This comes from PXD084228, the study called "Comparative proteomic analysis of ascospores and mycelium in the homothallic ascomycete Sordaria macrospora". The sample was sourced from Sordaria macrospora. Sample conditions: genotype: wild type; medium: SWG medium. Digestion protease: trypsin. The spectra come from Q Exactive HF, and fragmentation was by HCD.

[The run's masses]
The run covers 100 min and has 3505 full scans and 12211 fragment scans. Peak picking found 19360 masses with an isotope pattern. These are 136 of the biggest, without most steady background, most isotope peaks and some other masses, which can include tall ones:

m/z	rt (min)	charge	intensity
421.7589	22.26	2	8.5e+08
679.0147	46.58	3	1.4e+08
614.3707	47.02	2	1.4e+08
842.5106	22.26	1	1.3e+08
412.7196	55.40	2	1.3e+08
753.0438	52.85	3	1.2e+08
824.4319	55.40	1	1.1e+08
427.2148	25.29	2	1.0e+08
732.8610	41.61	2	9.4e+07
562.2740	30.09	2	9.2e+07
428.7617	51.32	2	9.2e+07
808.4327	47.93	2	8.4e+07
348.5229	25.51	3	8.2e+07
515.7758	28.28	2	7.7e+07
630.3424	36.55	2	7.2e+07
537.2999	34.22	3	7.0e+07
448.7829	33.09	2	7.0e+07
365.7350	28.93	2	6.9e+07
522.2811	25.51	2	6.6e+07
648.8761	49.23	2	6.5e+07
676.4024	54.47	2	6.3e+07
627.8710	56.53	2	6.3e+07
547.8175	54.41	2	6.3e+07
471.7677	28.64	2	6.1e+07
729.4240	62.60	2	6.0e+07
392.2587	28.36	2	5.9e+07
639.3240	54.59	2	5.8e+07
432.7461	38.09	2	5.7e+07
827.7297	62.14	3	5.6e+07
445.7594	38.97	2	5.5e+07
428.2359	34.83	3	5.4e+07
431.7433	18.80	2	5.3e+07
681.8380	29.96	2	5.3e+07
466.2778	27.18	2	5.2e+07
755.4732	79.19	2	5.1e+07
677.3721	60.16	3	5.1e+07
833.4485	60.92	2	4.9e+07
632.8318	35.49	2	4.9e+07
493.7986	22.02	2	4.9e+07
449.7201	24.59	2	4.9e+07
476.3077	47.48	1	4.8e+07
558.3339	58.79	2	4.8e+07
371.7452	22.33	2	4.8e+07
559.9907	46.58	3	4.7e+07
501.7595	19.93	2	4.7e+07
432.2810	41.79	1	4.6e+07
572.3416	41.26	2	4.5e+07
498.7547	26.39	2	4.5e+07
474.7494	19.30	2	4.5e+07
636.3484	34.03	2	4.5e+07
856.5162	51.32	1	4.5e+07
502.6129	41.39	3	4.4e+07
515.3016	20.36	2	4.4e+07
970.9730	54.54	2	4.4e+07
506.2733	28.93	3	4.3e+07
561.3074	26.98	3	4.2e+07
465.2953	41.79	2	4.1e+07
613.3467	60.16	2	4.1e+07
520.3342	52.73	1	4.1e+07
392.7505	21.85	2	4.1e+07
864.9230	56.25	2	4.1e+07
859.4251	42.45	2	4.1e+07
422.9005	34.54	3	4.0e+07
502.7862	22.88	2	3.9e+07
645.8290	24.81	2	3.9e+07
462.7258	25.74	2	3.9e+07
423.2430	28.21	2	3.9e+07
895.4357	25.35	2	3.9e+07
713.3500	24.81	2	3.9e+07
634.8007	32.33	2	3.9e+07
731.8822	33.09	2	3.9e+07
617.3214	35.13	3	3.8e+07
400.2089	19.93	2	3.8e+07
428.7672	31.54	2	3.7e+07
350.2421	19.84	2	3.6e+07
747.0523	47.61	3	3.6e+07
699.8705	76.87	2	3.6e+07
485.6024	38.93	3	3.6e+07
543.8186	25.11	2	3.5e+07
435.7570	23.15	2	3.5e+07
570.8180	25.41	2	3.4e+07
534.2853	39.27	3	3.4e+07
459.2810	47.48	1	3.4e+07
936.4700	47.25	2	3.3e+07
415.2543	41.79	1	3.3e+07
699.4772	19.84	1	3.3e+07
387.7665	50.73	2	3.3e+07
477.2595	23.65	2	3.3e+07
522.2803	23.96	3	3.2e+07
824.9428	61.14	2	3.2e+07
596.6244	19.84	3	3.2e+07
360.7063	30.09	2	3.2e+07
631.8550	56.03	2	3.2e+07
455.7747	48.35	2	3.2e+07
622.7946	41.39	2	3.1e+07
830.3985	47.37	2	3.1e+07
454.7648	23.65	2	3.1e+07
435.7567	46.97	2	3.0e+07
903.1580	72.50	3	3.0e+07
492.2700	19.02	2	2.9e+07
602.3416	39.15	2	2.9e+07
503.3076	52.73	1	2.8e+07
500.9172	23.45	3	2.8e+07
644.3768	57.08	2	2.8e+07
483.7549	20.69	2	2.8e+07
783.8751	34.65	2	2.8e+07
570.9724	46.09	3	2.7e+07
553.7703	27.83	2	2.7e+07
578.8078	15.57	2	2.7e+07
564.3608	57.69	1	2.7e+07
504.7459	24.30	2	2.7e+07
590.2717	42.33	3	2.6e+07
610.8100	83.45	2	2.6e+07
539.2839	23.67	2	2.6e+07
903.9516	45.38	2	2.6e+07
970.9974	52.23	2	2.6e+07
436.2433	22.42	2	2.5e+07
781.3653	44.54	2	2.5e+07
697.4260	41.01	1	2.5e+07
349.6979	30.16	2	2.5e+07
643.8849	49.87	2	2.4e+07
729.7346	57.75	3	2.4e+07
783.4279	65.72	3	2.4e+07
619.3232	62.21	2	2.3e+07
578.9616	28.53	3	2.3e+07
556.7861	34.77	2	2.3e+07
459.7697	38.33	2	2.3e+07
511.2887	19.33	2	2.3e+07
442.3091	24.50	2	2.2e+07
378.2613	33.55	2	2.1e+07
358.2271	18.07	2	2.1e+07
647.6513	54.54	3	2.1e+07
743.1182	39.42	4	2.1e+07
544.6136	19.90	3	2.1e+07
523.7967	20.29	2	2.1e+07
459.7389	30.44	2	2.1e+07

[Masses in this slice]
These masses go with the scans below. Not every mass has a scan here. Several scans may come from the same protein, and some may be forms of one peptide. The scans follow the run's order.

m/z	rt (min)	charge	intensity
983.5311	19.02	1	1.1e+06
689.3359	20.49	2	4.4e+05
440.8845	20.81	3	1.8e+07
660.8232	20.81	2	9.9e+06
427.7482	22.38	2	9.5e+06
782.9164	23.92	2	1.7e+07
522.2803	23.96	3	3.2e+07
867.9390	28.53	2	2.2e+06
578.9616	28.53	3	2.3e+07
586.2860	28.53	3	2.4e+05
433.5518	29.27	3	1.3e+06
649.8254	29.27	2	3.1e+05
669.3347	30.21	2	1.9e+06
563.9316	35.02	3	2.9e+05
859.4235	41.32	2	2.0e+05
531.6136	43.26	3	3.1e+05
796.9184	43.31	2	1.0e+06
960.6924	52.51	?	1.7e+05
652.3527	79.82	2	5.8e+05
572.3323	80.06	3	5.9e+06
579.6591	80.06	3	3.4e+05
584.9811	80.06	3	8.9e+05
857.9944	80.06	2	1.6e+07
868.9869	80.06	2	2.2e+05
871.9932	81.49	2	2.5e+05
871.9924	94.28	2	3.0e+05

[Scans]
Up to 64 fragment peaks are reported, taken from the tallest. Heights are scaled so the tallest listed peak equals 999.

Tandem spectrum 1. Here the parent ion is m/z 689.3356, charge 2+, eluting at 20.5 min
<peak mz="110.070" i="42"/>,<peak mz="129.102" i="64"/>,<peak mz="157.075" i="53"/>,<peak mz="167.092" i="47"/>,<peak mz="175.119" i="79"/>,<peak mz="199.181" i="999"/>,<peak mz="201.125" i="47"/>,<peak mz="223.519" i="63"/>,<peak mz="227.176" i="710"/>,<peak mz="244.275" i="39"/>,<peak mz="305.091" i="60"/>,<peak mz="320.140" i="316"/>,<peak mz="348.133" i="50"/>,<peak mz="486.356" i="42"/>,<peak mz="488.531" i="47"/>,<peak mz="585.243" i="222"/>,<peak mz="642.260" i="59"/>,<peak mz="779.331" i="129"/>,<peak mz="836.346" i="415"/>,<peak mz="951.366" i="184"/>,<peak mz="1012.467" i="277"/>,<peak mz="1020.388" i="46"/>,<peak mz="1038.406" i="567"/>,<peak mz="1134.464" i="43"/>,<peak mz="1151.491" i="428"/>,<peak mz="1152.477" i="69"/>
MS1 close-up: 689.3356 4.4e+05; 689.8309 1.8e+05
What each peak is:
- y1, 175.119
- y4, 585.243
- y5, 779.331
- y6, 836.346
- y7, 951.366
- y8, 1038.406
- y9, 1151.491
- b2, 227.176
- y8-H2O, 1020.388
- y9-NH3, 1134.464
- a2, 199.181
- int. LS, 201.125
- H immonium, 110.070
Possible peptides: {"LLLSDGH[+57.0215]SC[+57.0215]YR": "likely"}
Source protein: 40S ribosomal protein S6 (SMACR_06262, A0A8S8ZJN1), if the peptide is right

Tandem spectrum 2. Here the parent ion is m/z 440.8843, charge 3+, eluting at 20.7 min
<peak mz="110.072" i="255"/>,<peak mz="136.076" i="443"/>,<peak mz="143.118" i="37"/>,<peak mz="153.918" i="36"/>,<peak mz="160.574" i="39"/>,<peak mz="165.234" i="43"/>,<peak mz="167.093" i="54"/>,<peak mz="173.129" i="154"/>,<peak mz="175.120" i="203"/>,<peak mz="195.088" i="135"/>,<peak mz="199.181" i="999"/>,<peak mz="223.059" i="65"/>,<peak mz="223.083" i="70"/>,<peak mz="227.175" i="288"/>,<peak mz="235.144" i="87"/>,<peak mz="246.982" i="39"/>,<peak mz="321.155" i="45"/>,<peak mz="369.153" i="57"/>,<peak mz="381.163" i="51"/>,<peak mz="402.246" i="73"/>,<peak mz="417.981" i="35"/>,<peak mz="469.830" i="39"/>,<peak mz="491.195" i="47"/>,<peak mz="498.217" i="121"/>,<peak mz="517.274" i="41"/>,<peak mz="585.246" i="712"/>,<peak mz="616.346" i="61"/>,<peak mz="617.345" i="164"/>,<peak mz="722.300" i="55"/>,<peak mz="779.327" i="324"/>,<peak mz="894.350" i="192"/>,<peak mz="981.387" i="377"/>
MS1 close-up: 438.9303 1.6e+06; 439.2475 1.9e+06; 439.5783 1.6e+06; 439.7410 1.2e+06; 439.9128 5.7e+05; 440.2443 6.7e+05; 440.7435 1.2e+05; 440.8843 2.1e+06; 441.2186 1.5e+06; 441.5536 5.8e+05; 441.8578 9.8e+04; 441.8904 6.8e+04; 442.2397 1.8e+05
What each peak is:
- y1, 175.120
- y3, 498.217
- y4, 585.246
- y5, 722.300
- y6, 779.327
- y7, 894.350
- y8, 981.387
- y8++, 491.195
- b2, 227.175
- y2-NH3, 321.155
- y6-H2O++, 381.163
- a2, 199.181
- int. GH-CO, 167.093
- int. GH, 195.088
- H immonium, 110.072
- Y immonium, 136.076
Possible peptides: {"LLLSDGHSC[+57.0215]YR": "near certain"}
Source protein: 40S ribosomal protein S6 (SMACR_06262, A0A8S8ZJN1)

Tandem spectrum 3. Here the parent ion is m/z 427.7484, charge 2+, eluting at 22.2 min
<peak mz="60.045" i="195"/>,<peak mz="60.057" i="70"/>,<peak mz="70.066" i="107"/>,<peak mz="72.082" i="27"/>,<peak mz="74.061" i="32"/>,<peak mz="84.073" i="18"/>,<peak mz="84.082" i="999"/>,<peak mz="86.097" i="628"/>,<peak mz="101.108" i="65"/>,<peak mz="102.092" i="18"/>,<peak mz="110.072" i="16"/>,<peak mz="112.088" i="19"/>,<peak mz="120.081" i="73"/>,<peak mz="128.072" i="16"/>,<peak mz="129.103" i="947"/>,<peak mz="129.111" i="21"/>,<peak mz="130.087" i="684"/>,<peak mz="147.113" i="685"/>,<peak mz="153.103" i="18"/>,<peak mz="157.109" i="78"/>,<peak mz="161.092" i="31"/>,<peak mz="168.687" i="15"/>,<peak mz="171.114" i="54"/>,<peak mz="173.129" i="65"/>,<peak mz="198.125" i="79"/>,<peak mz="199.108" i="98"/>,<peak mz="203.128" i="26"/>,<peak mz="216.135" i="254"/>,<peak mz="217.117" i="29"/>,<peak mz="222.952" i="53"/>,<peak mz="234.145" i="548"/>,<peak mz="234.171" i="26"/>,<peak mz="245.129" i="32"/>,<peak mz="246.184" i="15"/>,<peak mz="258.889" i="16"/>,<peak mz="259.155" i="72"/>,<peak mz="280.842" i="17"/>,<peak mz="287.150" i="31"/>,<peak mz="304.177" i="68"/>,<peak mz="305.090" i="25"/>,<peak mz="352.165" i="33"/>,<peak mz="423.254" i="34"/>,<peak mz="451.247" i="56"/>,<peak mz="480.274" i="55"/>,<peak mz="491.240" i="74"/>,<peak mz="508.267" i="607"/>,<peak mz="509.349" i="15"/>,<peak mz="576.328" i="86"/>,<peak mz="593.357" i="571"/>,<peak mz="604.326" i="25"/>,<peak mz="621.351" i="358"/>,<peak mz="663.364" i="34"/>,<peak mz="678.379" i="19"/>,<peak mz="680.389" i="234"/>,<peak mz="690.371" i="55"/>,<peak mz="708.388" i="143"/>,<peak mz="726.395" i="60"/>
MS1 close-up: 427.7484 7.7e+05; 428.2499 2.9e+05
What each peak is:
- y1, 147.113
- y2, 234.145
- b2, 304.177
- b3, 451.247
- b4, 508.267
- b5, 621.351
- b6, 708.388
- y1-H2O, 129.103
- y1-NH3, 130.087
- y2-H2O, 216.135
- y2-NH3, 217.117
- b2-NH3, 287.150
- b4-NH3, 491.240
- b5-NH3, 604.326
- b6-H2O, 690.371
- a1, 129.111
- a3, 423.254
- a4, 480.274
- a5, 593.357
- a6, 680.389
- int. GL, 171.114
- int. FFG, 352.165
- S immonium, 60.045
- K-NH3 immonium, 84.082
- L/I immonium, 86.097
- K immonium, 101.108
- R-NH3 immonium, 112.088
- F immonium, 120.081
Possible peptides: {"RFFGLSK": "near certain"}
Source protein: 40S ribosomal protein S6 (SMACR_06262, A0A8S8ZJN1)

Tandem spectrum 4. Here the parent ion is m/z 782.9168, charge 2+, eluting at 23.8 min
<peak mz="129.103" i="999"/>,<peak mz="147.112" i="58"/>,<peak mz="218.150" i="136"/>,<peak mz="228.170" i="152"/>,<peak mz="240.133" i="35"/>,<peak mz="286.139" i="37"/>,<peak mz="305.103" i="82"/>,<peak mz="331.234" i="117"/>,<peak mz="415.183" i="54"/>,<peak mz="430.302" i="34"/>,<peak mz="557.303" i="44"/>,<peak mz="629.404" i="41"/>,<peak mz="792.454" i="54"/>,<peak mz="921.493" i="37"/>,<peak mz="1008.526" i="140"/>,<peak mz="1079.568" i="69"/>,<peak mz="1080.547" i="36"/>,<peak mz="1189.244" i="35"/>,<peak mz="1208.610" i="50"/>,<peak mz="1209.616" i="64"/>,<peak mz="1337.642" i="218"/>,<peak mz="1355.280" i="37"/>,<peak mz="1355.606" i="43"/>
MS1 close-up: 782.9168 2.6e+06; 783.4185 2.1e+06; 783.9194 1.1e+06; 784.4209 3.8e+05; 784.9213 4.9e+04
What each peak is:
- y1, 147.112
- y2, 218.150
- y3, 331.234
- y4, 430.302
- y6, 629.404
- y7, 792.454
- y8, 921.493
- y9, 1008.526
- y10, 1079.568
- y11, 1208.610
- y12, 1337.642
- b2, 228.170
- b5, 557.303
- y1-H2O, 129.103
- y11 isotope, 1209.616
Possible peptides: {"VKEEASEYAQVLAK": "near certain"}
Source protein: 40S ribosomal protein S6 (SMACR_06262, A0A8S8ZJN1)

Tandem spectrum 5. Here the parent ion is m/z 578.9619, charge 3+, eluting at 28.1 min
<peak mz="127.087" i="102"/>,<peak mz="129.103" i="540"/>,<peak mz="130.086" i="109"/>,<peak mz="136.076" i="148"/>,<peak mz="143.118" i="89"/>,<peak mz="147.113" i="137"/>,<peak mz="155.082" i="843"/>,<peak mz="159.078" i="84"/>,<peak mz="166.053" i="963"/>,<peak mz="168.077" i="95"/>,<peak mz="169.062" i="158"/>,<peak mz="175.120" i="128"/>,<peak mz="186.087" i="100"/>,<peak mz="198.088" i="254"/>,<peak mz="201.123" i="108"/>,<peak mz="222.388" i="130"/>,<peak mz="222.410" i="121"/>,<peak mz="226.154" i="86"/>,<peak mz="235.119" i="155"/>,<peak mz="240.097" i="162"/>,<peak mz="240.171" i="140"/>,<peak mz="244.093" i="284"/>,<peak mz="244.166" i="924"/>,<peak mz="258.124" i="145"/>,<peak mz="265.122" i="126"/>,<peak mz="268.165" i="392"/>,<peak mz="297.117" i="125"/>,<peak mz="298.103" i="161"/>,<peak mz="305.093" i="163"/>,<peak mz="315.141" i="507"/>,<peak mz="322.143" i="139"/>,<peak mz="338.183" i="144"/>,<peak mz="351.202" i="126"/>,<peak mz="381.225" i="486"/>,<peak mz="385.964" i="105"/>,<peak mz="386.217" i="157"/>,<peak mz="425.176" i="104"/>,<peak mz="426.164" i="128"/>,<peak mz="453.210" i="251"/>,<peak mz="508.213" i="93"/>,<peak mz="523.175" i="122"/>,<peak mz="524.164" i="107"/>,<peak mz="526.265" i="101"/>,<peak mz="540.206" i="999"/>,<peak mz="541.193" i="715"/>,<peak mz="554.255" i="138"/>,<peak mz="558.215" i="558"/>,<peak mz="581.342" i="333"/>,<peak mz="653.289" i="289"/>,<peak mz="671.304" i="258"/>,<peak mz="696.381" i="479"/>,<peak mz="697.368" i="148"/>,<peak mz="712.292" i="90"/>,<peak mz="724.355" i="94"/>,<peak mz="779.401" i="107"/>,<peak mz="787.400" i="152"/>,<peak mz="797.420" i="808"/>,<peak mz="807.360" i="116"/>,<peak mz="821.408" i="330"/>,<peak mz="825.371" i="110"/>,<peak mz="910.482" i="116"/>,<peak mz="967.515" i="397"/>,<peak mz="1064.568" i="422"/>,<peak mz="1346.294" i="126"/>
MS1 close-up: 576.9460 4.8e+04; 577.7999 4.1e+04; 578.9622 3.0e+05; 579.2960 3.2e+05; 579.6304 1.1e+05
What each peak is:
- y1, 147.113
- y2, 244.166
- y3, 381.225
- y5, 581.342
- y6, 696.381
- y7, 797.420
- y8, 910.482
- y9, 967.515
- y10, 1064.568
- b2, 186.087
- b5, 558.215
- b6, 671.304
- b8, 825.371
- y1-H2O, 129.103
- y1-NH3, 130.086
- y2-H2O, 226.154
- y7-H2O, 779.401
- b2-H2O, 168.077
- b2-NH3, 169.062
- b3-H2O, 297.117
- b3-NH3, 298.103
- b4-H2O, 425.176
- b4-NH3, 426.164
- b5-H2O, 540.206
- b5-NH3, 541.193
- b6-H2O, 653.289
- b8-H2O, 807.360
- int. PG-CO, 127.087
- int. PG, 155.082
- int. TV, 201.123
- int. HP, 235.119
- int. QD, 244.093
- int. IPG, 268.165
- int. TVH, 338.183
- int. DTVH, 453.210
Possible peptides: {"QGEQDIPGLTDTVHPK": "near certain"}
Source protein: 40S ribosomal protein S6 (SMACR_06262, A0A8S8ZJN1)

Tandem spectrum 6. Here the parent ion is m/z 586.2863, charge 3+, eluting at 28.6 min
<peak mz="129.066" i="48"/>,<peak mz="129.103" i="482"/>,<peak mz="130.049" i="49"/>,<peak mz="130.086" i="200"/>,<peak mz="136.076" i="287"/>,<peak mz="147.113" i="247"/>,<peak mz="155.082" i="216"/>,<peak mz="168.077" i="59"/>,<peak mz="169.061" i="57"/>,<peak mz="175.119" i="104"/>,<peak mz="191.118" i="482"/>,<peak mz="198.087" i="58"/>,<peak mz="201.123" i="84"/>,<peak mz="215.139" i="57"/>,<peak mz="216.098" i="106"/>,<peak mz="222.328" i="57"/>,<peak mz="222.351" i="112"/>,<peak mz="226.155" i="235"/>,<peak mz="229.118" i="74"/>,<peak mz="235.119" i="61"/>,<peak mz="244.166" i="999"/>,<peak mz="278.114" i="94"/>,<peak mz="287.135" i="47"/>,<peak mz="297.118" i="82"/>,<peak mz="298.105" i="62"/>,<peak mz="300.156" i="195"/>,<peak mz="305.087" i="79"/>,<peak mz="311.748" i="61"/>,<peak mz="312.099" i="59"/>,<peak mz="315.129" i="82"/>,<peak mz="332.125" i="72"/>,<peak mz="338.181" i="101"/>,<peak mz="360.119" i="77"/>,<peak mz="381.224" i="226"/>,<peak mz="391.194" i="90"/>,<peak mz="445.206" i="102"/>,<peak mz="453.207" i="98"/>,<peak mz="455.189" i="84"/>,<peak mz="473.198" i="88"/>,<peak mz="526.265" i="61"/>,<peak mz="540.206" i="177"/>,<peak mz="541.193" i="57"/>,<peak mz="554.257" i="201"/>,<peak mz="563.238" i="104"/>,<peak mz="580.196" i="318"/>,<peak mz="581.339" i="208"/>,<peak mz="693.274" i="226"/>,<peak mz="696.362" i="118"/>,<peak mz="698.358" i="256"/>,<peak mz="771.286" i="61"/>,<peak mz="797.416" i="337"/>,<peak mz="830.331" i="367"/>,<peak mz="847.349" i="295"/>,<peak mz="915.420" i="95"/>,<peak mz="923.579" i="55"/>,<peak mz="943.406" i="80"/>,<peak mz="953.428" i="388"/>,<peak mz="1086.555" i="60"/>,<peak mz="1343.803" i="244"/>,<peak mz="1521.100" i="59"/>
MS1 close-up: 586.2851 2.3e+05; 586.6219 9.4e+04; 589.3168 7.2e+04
Compared with scan 5, the neutral mass is about 21.97 Da heavier. Recurring here: scan 5's y1, y2, y3, y5 and y7. Shifted by that mass: that scan's b5 to 580.196, b6 to 693.274, b8 to 847.349.
What each peak is:
- y1, 147.113
- y2, 244.166
- y3, 381.224
- y3++, 191.118
- y5, 581.339
- y6, 696.362
- y7, 797.416
- b3, 315.129
- b5, 580.196
- b6, 693.274
- b8, 847.349
- y1-H2O, 129.103
- y1-NH3, 130.086
- y2-H2O, 226.155
- b2-H2O, 168.077
- b2-NH3, 169.061
- b3-H2O, 297.118
- b3-NH3, 298.105
- b8-NH3, 830.331
- b9-NH3, 943.406
- a3, 287.135
- int. PG, 155.082
- int. TV, 201.123
- int. LT, 215.139
- int. HP, 235.119
- int. TVH, 338.181
- int. DTVH, 453.207
Possible peptides: {"QGEQDIPGLTDTVHPK with a sodium ion in place of a proton (+21.982 Da) (unlocalised)": "very likely"}
Source protein: 40S ribosomal protein S6 (SMACR_06262, A0A8S8ZJN1)

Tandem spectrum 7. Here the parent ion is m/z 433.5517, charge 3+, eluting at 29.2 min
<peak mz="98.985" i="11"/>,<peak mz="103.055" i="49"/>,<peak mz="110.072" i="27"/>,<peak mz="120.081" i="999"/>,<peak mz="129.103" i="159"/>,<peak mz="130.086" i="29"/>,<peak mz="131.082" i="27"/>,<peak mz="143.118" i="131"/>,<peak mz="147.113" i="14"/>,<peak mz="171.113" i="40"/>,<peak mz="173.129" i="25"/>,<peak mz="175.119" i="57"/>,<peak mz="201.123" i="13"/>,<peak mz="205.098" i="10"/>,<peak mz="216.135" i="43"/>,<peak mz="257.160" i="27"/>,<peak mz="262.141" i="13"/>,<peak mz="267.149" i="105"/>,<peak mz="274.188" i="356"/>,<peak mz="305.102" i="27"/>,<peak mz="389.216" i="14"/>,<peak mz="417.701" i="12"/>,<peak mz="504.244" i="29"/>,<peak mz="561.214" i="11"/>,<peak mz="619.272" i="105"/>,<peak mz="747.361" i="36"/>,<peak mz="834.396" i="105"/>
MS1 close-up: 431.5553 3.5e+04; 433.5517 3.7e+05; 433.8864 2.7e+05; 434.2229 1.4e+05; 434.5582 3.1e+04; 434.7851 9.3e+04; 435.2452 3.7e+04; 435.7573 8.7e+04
What each peak is:
- y1, 175.119
- y2, 274.188
- y3, 389.216
- y4, 504.244
- y5, 619.272
- y6, 747.361
- y7, 834.396
- y7++, 417.701
- y2-NH3, 257.160
- a2, 267.149
- int. GL-CO, 143.118
- int. GL, 171.113
- int. LS-CO, 173.129
- int. LS, 201.123
- int. FG, 205.098
- int. SK, 216.135
- F immonium, 120.081
Possible peptides: {"FFGLSKDDDVR": "near certain"}
Source protein: 40S ribosomal protein S6 (SMACR_06262, A0A8S8ZJN1)

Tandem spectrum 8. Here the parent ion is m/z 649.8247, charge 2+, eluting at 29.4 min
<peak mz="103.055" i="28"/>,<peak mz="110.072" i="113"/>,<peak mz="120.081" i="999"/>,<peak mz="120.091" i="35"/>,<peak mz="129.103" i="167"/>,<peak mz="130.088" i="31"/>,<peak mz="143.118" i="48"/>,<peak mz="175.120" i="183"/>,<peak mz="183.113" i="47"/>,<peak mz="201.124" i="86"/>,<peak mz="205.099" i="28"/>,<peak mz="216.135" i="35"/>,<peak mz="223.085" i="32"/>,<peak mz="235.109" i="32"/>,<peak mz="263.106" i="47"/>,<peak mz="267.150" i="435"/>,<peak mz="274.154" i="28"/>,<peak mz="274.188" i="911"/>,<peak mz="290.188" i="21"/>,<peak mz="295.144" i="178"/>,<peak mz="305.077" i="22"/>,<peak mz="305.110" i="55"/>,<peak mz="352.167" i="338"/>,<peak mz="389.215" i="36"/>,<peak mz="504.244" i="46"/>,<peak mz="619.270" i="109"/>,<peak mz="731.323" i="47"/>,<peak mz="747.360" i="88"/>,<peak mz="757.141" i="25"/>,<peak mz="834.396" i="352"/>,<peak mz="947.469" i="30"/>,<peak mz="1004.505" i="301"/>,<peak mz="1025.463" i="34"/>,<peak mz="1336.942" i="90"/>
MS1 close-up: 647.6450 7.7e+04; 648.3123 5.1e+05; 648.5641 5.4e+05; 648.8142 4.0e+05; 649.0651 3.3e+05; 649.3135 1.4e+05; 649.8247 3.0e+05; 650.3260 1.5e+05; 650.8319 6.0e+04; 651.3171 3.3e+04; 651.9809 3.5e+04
The same neutral mass as scan 7, in a different charge state and at about the same time. Shared peaks include that scan's y1, y2, y3, y4, y5, y6 and y7.
What each peak is:
- y1, 175.120
- y2, 274.188
- y3, 389.215
- y4, 504.244
- y5, 619.270
- y6, 747.360
- y7, 834.396
- y8, 947.469
- y9, 1004.505
- b2, 295.144
- b3, 352.167
- b9, 1025.463
- a2, 267.150
- int. LS-H2O, 183.113
- int. LS, 201.124
- int. FG, 205.099
- int. SK, 216.135
- F immonium, 120.081
Possible peptides: {"FFGLSKDDDVR": "near certain"}
Source protein: 40S ribosomal protein S6 (SMACR_06262, A0A8S8ZJN1)

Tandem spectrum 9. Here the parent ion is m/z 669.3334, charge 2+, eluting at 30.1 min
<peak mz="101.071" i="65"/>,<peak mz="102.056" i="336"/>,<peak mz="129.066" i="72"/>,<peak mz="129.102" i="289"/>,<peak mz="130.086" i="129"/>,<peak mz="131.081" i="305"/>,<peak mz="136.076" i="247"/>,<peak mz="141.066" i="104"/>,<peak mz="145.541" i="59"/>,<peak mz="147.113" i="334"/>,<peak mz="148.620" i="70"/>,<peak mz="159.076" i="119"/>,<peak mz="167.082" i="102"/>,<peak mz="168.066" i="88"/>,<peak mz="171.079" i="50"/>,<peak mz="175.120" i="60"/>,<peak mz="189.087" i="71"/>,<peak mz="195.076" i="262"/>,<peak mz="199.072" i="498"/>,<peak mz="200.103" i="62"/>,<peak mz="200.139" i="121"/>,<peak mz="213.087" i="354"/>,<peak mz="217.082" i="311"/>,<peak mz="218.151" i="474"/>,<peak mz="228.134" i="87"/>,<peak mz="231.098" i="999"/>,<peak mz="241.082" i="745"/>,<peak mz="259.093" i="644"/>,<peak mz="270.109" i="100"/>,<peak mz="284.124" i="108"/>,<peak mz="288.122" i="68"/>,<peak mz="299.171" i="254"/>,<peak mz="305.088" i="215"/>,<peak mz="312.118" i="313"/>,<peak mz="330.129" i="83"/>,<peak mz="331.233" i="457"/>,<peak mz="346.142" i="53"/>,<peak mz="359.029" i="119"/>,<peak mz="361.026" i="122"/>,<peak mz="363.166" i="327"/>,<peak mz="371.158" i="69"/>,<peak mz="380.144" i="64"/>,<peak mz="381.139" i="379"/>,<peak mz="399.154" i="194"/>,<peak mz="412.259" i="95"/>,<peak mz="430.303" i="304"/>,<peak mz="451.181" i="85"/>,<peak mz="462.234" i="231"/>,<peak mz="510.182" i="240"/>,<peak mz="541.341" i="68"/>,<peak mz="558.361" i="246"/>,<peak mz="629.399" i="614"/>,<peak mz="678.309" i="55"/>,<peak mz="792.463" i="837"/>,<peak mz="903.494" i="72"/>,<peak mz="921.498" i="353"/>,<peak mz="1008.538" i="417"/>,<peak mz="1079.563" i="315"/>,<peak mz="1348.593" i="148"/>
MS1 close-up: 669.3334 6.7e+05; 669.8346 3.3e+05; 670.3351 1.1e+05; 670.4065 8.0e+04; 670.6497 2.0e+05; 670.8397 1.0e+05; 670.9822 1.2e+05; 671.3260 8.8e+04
Against scan 4, the neutral mass is about 227.17 Da lighter. Recurring here: scan 4's y1, y2, y3, y4, y6, y7, y8 and y9. Moved by the same mass: scan 4's b5 to 330.129 (b3 here).
What each peak is:
- y1, 147.113
- y2, 218.151
- y3, 331.233
- y4, 430.303
- y5, 558.361
- y6, 629.399
- y7, 792.463
- y8, 921.498
- y9, 1008.538
- b2, 259.093
- b3, 330.129
- y1-H2O, 129.102
- y1-NH3, 130.086
- y2-H2O, 200.139
- y8-H2O, 903.494
- b2-H2O, 241.082
- b3-H2O, 312.118
- b4-H2O, 399.154
- a1, 102.056
- a2, 231.098
- int. AS-CO, 131.081
- int. AS-H2O, 141.066
- int. AS, 159.076
- int. SE-CO, 189.087
- int. SE-H2O, 199.072
- int. AQ, 200.103
- int. SE, 217.082
- int. QV, 228.134
- int. EAS-H2O, 270.109
- int. EAS, 288.122
- int. AQV, 299.171
- int. YAQ, 363.166
- int. SEY, 380.144
- int. ASEY, 451.181
- int. YAQV, 462.234
- Q immonium, 101.071
- Y immonium, 136.076
Possible peptides: {"EEASEYAQVLAK": "near certain"}
Source protein: 40S ribosomal protein S6 (SMACR_06262, A0A8S8ZJN1)

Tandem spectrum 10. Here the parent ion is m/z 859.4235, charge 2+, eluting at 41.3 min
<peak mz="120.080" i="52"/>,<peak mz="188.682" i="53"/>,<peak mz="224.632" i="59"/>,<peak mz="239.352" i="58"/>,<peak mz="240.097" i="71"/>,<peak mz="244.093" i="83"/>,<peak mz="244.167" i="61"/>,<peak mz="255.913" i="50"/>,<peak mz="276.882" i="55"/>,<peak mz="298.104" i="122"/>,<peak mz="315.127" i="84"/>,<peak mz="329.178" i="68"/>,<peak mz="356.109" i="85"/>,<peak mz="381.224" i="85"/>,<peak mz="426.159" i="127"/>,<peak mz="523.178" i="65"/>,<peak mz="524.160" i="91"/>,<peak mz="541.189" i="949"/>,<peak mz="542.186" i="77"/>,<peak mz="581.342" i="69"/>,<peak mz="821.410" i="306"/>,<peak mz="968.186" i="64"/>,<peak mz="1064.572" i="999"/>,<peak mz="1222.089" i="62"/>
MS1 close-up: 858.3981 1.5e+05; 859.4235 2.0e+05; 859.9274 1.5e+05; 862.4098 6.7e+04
Relative to scan 5, the neutral mass is about 17.03 Da lighter. Shared peaks include scan 5's y2, y3, y5 and y10. Moved by the same mass: that scan's b5 to 541.189.
What each peak is:
- y2, 244.167
- y3, 381.224
- y5, 581.342
- y10, 1064.572
- b3, 298.104
- b4, 426.159
- b5, 541.189
- b5-H2O, 523.178
- b5-NH3, 524.160
- int. QD, 244.093
- int. GEQ, 315.127
Possible peptides: {"[-17.0265]-QGEQDIPGLTDTVHPK": "very likely"}
Source protein: 40S ribosomal protein S6 (SMACR_06262, A0A8S8ZJN1)

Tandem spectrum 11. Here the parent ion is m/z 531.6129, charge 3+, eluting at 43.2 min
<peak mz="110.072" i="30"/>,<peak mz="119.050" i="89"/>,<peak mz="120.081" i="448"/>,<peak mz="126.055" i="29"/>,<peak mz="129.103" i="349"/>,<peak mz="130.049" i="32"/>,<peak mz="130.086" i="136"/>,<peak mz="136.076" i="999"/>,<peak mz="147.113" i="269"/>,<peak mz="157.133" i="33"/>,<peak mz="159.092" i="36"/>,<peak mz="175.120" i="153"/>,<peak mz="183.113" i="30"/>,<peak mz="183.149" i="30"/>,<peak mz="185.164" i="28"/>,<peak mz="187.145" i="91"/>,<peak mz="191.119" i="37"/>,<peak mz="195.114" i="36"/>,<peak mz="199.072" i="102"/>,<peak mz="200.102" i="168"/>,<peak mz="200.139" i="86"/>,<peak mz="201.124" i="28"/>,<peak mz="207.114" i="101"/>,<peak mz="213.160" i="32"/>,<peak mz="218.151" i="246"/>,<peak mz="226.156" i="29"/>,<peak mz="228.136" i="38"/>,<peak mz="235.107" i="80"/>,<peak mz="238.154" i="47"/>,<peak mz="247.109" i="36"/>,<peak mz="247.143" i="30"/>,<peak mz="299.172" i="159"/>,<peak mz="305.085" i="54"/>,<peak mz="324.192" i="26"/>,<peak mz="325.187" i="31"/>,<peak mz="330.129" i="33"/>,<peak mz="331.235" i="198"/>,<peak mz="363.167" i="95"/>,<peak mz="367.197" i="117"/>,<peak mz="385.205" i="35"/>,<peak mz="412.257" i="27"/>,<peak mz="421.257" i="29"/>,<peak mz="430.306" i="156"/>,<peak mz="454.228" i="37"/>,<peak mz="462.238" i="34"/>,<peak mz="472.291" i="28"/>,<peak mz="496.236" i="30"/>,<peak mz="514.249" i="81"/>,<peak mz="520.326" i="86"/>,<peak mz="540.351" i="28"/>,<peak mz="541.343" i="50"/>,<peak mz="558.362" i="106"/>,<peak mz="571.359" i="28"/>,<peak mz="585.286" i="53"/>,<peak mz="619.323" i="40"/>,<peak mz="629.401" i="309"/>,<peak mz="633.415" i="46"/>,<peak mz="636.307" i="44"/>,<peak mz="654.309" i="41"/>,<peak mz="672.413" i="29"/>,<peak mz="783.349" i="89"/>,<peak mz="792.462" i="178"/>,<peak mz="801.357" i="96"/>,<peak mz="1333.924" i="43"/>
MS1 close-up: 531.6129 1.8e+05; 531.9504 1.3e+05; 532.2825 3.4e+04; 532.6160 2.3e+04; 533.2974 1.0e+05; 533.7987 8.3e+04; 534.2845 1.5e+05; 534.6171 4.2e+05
Against scan 4, the neutral mass is about 28.00 Da heavier. The peaks in common include scan 4's y1, y2, y3, y4, y6 and y7.
What each peak is:
- y1, 147.113
- y2, 218.151
- y3, 331.235
- y4, 430.306
- y5, 558.362
- y6, 629.401
- y7, 792.462
- b3, 385.205
- b4, 514.249
- b5, 585.286
- b7, 801.357
- y1-H2O, 129.103
- y1-NH3, 130.086
- y2-H2O, 200.139
- y2-NH3, 201.124
- y5-NH3, 541.343
- b2-H2O, 238.154
- b3-H2O, 367.197
- b4-H2O, 496.236
- b6-H2O, 654.309
- b7-H2O, 783.349
- int. VL-CO, 185.164
- int. AQ, 200.102
- int. YA-CO, 207.114
- int. VL, 213.160
- int. QV, 228.136
- int. YA, 235.107
- int. AQV, 299.172
- int. EEA, 330.129
- int. YAQ, 363.167
- int. AQVL, 412.257
- int. YAQV, 462.238
- Y immonium, 136.076
Possible peptides: {"[+27.9949]-VKEEASEYAQVLAK": "very likely"}
Source protein: 40S ribosomal protein S6 (SMACR_06262, A0A8S8ZJN1)

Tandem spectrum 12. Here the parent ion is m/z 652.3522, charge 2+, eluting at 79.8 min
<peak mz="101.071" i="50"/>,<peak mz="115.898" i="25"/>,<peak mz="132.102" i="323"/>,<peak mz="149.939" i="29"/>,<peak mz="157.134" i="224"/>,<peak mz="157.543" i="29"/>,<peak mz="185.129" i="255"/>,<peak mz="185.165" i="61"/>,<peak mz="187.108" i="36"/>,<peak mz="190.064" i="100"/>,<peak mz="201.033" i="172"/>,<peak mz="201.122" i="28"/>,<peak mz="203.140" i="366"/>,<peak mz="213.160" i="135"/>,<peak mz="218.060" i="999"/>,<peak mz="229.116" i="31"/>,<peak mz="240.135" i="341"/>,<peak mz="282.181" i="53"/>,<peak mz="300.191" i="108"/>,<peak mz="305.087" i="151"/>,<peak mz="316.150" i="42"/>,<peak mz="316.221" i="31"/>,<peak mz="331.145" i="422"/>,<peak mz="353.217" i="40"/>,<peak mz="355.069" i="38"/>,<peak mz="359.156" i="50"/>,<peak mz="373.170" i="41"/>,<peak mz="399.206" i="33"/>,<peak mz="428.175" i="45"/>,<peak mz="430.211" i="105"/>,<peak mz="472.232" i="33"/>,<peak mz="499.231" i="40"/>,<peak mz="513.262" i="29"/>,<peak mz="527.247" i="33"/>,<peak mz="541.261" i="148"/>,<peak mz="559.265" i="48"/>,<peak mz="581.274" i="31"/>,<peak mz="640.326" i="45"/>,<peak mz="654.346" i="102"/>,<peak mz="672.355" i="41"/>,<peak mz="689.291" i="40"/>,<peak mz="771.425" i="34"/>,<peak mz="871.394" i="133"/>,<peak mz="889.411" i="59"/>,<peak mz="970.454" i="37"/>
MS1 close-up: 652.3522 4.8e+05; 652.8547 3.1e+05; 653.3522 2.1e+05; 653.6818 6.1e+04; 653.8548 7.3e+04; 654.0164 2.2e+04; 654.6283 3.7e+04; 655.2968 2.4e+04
What each peak is:
- y1, 132.102
- y2, 203.140
- y3, 316.221
- b2, 218.060
- b3, 331.145
- b4, 430.211
- b7, 689.291
- b9, 889.411
- y2-H2O, 185.129
- b9-H2O, 871.394
- a2, 190.064
- int. IV-CO, 185.165
- int. SV, 187.108
- int. LS, 201.122
- int. IV, 213.160
- int. LSV-H2O, 282.181
- int. LSV, 300.191
- int. SDL, 316.150
- int. VGSD, 359.156
- int. GSDL, 373.170
Possible peptides: {"GC[+57.0215]IVGSDLSVLAL": "near certain"}
Source protein: 40S ribosomal protein S6 (SMACR_06262, A0A8S8ZJN1)

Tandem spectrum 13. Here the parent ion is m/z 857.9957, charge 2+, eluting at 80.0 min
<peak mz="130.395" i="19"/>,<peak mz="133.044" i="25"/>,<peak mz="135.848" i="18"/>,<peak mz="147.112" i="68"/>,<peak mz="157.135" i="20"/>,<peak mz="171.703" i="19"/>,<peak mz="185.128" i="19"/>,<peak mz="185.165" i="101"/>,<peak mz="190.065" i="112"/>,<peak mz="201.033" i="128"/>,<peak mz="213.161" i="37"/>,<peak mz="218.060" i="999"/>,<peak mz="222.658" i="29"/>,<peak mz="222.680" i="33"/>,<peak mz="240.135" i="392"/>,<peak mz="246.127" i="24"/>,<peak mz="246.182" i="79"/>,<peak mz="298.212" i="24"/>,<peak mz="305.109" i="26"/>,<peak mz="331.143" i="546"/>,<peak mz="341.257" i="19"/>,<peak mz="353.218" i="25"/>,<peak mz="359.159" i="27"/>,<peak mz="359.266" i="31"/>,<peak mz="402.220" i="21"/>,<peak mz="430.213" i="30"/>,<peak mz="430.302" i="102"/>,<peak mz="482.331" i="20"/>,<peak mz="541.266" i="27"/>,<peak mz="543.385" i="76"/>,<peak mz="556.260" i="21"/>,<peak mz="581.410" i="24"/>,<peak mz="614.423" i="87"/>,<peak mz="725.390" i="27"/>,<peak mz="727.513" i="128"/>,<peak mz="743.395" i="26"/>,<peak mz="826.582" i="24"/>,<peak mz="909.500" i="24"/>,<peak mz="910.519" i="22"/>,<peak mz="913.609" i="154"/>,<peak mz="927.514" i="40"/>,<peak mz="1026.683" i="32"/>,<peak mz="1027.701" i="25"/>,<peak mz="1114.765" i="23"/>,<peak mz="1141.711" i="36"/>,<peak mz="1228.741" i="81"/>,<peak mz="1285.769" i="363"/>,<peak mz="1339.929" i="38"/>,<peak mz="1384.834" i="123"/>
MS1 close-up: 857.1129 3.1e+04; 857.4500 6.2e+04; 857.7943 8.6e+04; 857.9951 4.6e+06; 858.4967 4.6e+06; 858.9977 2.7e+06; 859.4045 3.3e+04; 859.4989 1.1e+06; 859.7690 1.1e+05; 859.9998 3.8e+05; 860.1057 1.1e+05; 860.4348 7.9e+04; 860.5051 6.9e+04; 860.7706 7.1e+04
Relative to scan 12, this peptide measures about 411.29 Da heavier. The peaks in common include that scan's b2, b3 and b4. Shifted by that mass: scan 12's y1 to 543.385 (y5 here), y2 to 614.423 (y6 here), y3 to 727.513 (y7 here).
What each peak is:
- y1, 147.112
- y2, 246.182
- y3, 359.266
- y4, 430.302
- y5, 543.385
- y6, 614.423
- y7, 727.513
- y8, 826.582
- y9, 913.609
- y10, 1026.683
- y11, 1141.711
- y12, 1228.741
- y13, 1285.769
- y14, 1384.834
- b2, 218.060
- b3, 331.143
- b4, 430.213
- y3-H2O, 341.257
- b6-H2O, 556.260
- a2, 190.065
- a4, 402.220
- int. LA-CO, 157.135
- int. LA, 185.128
- int. IV-CO, 185.165
- int. IV, 213.161
- int. LAL, 298.212
- int. VGSD, 359.159
- C(cam) immonium, 133.044
Possible peptides: {"GC[+57.0215]IVGSDLSVLALAIVK": "near certain"}
Source protein: 40S ribosomal protein S6 (SMACR_06262, A0A8S8ZJN1)

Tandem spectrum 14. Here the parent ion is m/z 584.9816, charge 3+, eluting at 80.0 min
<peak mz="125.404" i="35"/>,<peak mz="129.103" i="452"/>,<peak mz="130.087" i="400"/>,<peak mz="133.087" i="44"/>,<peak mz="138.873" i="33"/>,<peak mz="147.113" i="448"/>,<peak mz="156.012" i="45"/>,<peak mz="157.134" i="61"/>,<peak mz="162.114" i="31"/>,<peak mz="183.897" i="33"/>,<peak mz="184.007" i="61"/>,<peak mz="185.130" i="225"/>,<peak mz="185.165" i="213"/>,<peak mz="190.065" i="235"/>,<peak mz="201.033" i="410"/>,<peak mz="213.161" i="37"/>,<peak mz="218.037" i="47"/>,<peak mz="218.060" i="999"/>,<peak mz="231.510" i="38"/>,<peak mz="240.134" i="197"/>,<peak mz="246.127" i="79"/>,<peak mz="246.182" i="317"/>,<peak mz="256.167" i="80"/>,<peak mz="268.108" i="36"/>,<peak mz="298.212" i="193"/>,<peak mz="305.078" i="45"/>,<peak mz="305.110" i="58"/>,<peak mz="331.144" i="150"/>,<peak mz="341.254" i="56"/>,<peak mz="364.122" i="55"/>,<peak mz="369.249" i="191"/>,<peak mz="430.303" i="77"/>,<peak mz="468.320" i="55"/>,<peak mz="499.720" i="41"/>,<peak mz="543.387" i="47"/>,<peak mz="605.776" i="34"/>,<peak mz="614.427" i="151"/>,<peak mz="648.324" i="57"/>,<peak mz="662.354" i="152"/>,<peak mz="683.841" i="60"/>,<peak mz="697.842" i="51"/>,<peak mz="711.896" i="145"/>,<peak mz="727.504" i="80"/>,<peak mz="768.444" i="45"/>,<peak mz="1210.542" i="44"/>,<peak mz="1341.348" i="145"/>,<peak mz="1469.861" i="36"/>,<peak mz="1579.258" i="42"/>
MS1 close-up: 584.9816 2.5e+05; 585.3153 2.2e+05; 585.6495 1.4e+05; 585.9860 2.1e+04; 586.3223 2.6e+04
Compared with scan 13, this peptide measures about 37.95 Da heavier. Recurring here: that scan's b2, b3, y1, y2, y4, y5, y6 and y7.
What each peak is:
- y1, 147.113
- y2, 246.182
- y4, 430.303
- y5, 543.387
- y6, 614.427
- y7, 727.504
- y13++, 662.354
- y14++, 711.896
- y15++, 768.444
- b2, 218.060
- b3, 331.144
- b12, 1210.542
- y1-H2O, 129.103
- y1-NH3, 130.087
- y3-H2O, 341.254
- a2, 190.065
- int. LA-CO, 157.134
- int. LA, 185.130
- int. IV-CO, 185.165
- int. IV, 213.161
- int. ALA, 256.167
- int. LAL, 298.212
- int. LALA, 369.249
Possible peptides: {"GC[+57.0215]IVGSDLSVLALAIVK with a calcium ion in place of two protons (+37.947 Da); the site is not settled": "very likely"}
Source protein: 40S ribosomal protein S6 (SMACR_06262, A0A8S8ZJN1)

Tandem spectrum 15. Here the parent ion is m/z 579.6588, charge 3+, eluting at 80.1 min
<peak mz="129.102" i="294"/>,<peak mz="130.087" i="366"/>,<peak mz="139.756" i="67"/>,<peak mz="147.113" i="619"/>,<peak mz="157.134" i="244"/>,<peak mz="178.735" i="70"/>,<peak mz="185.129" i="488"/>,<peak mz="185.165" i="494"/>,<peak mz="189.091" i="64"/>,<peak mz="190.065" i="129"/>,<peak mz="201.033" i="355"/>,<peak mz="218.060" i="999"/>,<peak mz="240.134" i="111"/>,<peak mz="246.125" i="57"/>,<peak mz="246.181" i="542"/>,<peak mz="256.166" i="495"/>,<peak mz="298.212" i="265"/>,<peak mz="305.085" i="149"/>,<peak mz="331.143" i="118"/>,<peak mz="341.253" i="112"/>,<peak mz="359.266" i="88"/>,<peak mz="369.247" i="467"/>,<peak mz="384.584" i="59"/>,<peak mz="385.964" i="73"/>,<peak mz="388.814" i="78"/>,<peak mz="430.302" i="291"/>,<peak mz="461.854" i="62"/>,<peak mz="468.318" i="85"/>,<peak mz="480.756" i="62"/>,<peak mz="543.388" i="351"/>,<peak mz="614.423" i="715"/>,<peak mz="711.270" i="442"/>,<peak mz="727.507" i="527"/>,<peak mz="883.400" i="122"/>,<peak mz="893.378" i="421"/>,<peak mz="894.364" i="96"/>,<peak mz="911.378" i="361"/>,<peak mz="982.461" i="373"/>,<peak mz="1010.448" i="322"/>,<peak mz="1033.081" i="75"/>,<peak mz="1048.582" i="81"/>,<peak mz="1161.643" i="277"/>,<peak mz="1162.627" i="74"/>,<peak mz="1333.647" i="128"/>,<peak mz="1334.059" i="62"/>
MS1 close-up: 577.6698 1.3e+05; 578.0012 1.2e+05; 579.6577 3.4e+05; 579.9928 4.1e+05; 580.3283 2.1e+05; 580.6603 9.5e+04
Against scan 13, the neutral mass is about 21.98 Da heavier. Recurring here: scan 13's b3, y1, y2, y3, y4, y5, y6 and y7.
What each peak is:
- y1, 147.113
- y2, 246.181
- y3, 359.266
- y4, 430.302
- y5, 543.388
- y6, 614.423
- y7, 727.507
- b2, 218.060
- b3, 331.143
- b7, 711.270
- b9, 911.378
- b10, 1010.448
- y1-H2O, 129.102
- y1-NH3, 130.087
- y3-H2O, 341.253
- b9-H2O, 893.378
- a2, 190.065
- a9, 883.400
- a10, 982.461
- int. LA-CO, 157.134
- int. LA, 185.129
- int. ALA, 256.166
- int. LAL, 298.212
- int. LALA, 369.247
Possible peptides: {"GC[+57.0215]IVGSDLSVLALAIVK with a sodium ion in place of a proton (+21.982 Da) (unlocalised)": "very likely"}
Source protein: 40S ribosomal protein S6 (SMACR_06262, A0A8S8ZJN1)

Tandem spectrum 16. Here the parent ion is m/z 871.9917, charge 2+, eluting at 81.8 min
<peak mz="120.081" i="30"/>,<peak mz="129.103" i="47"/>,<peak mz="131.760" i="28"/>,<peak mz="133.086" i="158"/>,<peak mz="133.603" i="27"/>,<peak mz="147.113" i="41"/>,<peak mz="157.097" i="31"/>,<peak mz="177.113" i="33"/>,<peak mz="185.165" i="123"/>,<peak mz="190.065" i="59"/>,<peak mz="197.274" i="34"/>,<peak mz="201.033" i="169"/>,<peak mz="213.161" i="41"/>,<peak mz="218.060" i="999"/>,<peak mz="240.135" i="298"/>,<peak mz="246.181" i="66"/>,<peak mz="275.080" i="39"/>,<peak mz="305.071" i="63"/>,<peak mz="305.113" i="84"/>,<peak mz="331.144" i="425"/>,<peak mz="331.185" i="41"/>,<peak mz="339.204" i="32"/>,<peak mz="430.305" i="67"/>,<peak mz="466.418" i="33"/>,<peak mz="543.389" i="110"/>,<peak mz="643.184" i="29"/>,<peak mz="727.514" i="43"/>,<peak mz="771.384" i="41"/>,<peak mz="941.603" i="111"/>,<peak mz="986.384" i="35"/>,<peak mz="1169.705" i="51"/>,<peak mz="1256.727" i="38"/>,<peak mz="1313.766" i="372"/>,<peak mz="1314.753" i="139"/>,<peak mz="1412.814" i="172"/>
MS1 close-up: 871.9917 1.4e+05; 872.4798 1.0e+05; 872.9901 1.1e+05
Compared with scan 13, the neutral mass is about 27.99 Da heavier. Shared peaks include that scan's b2, b3, y1, y2, y4, y5 and y7. Shifted by that mass: scan 13's y9 to 941.603, y11 to 1169.705, y12 to 1256.727, y13 to 1313.766, y14 to 1412.814.
What each peak is:
- y1, 147.113
- y2, 246.181
- y4, 430.305
- y5, 543.389
- y7, 727.514
- y9, 941.603
- y11, 1169.705
- y12, 1256.727
- y13, 1313.766
- y14, 1412.814
- b2, 218.060
- b3, 331.144
- y1-H2O, 129.103
- a2, 190.065
- int. VG, 157.097
- int. IV-CO, 185.165
- int. IV, 213.161
Possible peptides: {"GC[+57.0215]IVGSDLS[+27.9949]VLALAIVK": "very likely"}
Source protein: 40S ribosomal protein S6 (SMACR_06262, A0A8S8ZJN1)

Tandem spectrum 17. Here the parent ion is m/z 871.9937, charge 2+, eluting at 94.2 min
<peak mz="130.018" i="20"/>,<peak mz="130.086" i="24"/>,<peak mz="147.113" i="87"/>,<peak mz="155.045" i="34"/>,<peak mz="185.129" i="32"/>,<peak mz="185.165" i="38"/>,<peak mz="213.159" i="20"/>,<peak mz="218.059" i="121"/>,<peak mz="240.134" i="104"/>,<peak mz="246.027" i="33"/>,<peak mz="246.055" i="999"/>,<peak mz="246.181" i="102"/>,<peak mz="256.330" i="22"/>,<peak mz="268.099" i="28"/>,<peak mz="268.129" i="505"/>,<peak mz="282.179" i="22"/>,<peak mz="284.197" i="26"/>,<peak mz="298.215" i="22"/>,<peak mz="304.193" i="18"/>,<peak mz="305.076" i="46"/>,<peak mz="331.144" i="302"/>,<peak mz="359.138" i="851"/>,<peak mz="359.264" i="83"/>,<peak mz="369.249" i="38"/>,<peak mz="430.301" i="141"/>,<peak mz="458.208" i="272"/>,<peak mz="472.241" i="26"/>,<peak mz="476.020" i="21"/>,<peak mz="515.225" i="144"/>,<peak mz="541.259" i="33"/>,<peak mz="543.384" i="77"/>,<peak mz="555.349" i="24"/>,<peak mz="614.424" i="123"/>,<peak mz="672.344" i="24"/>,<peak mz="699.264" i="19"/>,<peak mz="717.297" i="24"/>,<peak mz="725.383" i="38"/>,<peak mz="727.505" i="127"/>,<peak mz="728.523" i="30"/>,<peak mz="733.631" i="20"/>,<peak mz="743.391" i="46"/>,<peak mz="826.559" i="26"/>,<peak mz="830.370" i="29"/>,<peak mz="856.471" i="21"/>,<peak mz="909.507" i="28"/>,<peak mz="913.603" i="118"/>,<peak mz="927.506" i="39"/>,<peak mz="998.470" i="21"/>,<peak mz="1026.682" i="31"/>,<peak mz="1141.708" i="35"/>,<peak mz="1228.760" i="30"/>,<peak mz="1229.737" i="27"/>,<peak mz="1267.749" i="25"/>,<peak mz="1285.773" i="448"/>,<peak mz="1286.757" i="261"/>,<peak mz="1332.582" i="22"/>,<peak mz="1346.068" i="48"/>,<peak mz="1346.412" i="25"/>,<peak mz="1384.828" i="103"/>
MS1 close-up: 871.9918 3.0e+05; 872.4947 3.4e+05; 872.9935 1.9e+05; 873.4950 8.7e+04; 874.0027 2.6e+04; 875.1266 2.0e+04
The same precursor as scan 16, but 12 min later. A modification may sit on another residue here, which would move the fragments between the two sites. The peaks in common include scan 16's y1, y2, y4, y5 and y7.
What each peak is:
- y1, 147.113
- y2, 246.181
- y3, 359.264
- y4, 430.301
- y5, 543.384
- y6, 614.424
- y7, 727.505
- y9, 913.603
- y10, 1026.682
- y11, 1141.708
- y12, 1228.760
- y13, 1285.773
- y14, 1384.828
- b2, 246.055
- b3, 359.138
- b4, 458.208
- b5, 515.225
- b7, 717.297
- b8, 830.370
- y1-NH3, 130.086
- y13-H2O, 1267.749
- b7-H2O, 699.264
- b10-H2O, 998.470
- a2, 218.059
- a3, 331.144
- int. LA, 185.129
- int. IV-CO, 185.165
- int. IV, 213.159
- int. VLA, 284.197
- int. LALA, 369.249
Possible peptides: {"[+27.9949]-GC[+57.0215]IVGSDLSVLALAIVK": "very likely"}
Source protein: 40S ribosomal protein S6 (SMACR_06262, A0A8S8ZJN1)

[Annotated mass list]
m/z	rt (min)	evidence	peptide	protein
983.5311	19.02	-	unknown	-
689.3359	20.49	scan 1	LLLSDGH[+57.0215]SC[+57.0215]YR (uncertain)	40S ribosomal protein S6 (A0A8S8ZJN1), if the peptide is right
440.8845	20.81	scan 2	LLLSDGHSC[+57.0215]YR	40S ribosomal protein S6 (A0A8S8ZJN1)
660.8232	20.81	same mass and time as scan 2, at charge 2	LLLSDGHSC[+57.0215]YR	40S ribosomal protein S6 (A0A8S8ZJN1)
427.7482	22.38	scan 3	RFFGLSK	40S ribosomal protein S6 (A0A8S8ZJN1)
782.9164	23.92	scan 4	VKEEASEYAQVLAK	40S ribosomal protein S6 (A0A8S8ZJN1)
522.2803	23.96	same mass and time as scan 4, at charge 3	VKEEASEYAQVLAK	40S ribosomal protein S6 (A0A8S8ZJN1)
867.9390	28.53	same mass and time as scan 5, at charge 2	QGEQDIPGLTDTVHPK	40S ribosomal protein S6 (A0A8S8ZJN1)
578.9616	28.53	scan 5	QGEQDIPGLTDTVHPK	40S ribosomal protein S6 (A0A8S8ZJN1)
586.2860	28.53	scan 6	QGEQDIPGLTDTVHPK + a sodium ion in place of a proton (+21.982 Da) (site open)	40S ribosomal protein S6 (A0A8S8ZJN1)
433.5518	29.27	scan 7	FFGLSKDDDVR	40S ribosomal protein S6 (A0A8S8ZJN1)
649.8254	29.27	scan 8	FFGLSKDDDVR	40S ribosomal protein S6 (A0A8S8ZJN1)
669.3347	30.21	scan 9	EEASEYAQVLAK	40S ribosomal protein S6 (A0A8S8ZJN1)
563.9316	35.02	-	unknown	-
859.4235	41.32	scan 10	[-17.0265]-QGEQDIPGLTDTVHPK	40S ribosomal protein S6 (A0A8S8ZJN1)
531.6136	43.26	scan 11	[+27.9949]-VKEEASEYAQVLAK	40S ribosomal protein S6 (A0A8S8ZJN1)
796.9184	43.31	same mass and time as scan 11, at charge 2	[+27.9949]-VKEEASEYAQVLAK	40S ribosomal protein S6 (A0A8S8ZJN1)
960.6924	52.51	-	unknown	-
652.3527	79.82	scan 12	GC[+57.0215]IVGSDLSVLAL	40S ribosomal protein S6 (A0A8S8ZJN1)
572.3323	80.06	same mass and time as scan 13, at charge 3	GC[+57.0215]IVGSDLSVLALAIVK	40S ribosomal protein S6 (A0A8S8ZJN1)
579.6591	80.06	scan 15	GC[+57.0215]IVGSDLSVLALAIVK, carrying a sodium ion in place of a proton (+21.982 Da) at an undetermined site	40S ribosomal protein S6 (A0A8S8ZJN1)
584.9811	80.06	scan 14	GC[+57.0215]IVGSDLSVLALAIVK plus a calcium ion in place of two protons (+37.947 Da), site not determined	40S ribosomal protein S6 (A0A8S8ZJN1)
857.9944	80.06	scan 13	GC[+57.0215]IVGSDLSVLALAIVK	40S ribosomal protein S6 (A0A8S8ZJN1)
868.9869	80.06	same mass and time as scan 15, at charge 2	GC[+57.0215]IVGSDLSVLALAIVK, carrying a sodium ion in place of a proton (+21.982 Da) at an undetermined site	40S ribosomal protein S6 (A0A8S8ZJN1)
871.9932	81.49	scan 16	GC[+57.0215]IVGSDLS[+27.9949]VLALAIVK	40S ribosomal protein S6 (A0A8S8ZJN1)
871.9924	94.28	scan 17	[+27.9949]-GC[+57.0215]IVGSDLSVLALAIVK	40S ribosomal protein S6 (A0A8S8ZJN1)

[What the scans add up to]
- Scans 2, 3, 4, 5, 6, 7, 8, 9, 10, 11, 12, 13, 14, 15, 16 and 17: 8 peptides of 40S ribosomal protein S6 (SMACR_06262, A0A8S8ZJN1). These scans cover residues 56-66, 80-112, 124-135 and 185-198 of its 220 residues. Scan 1 may belong here too.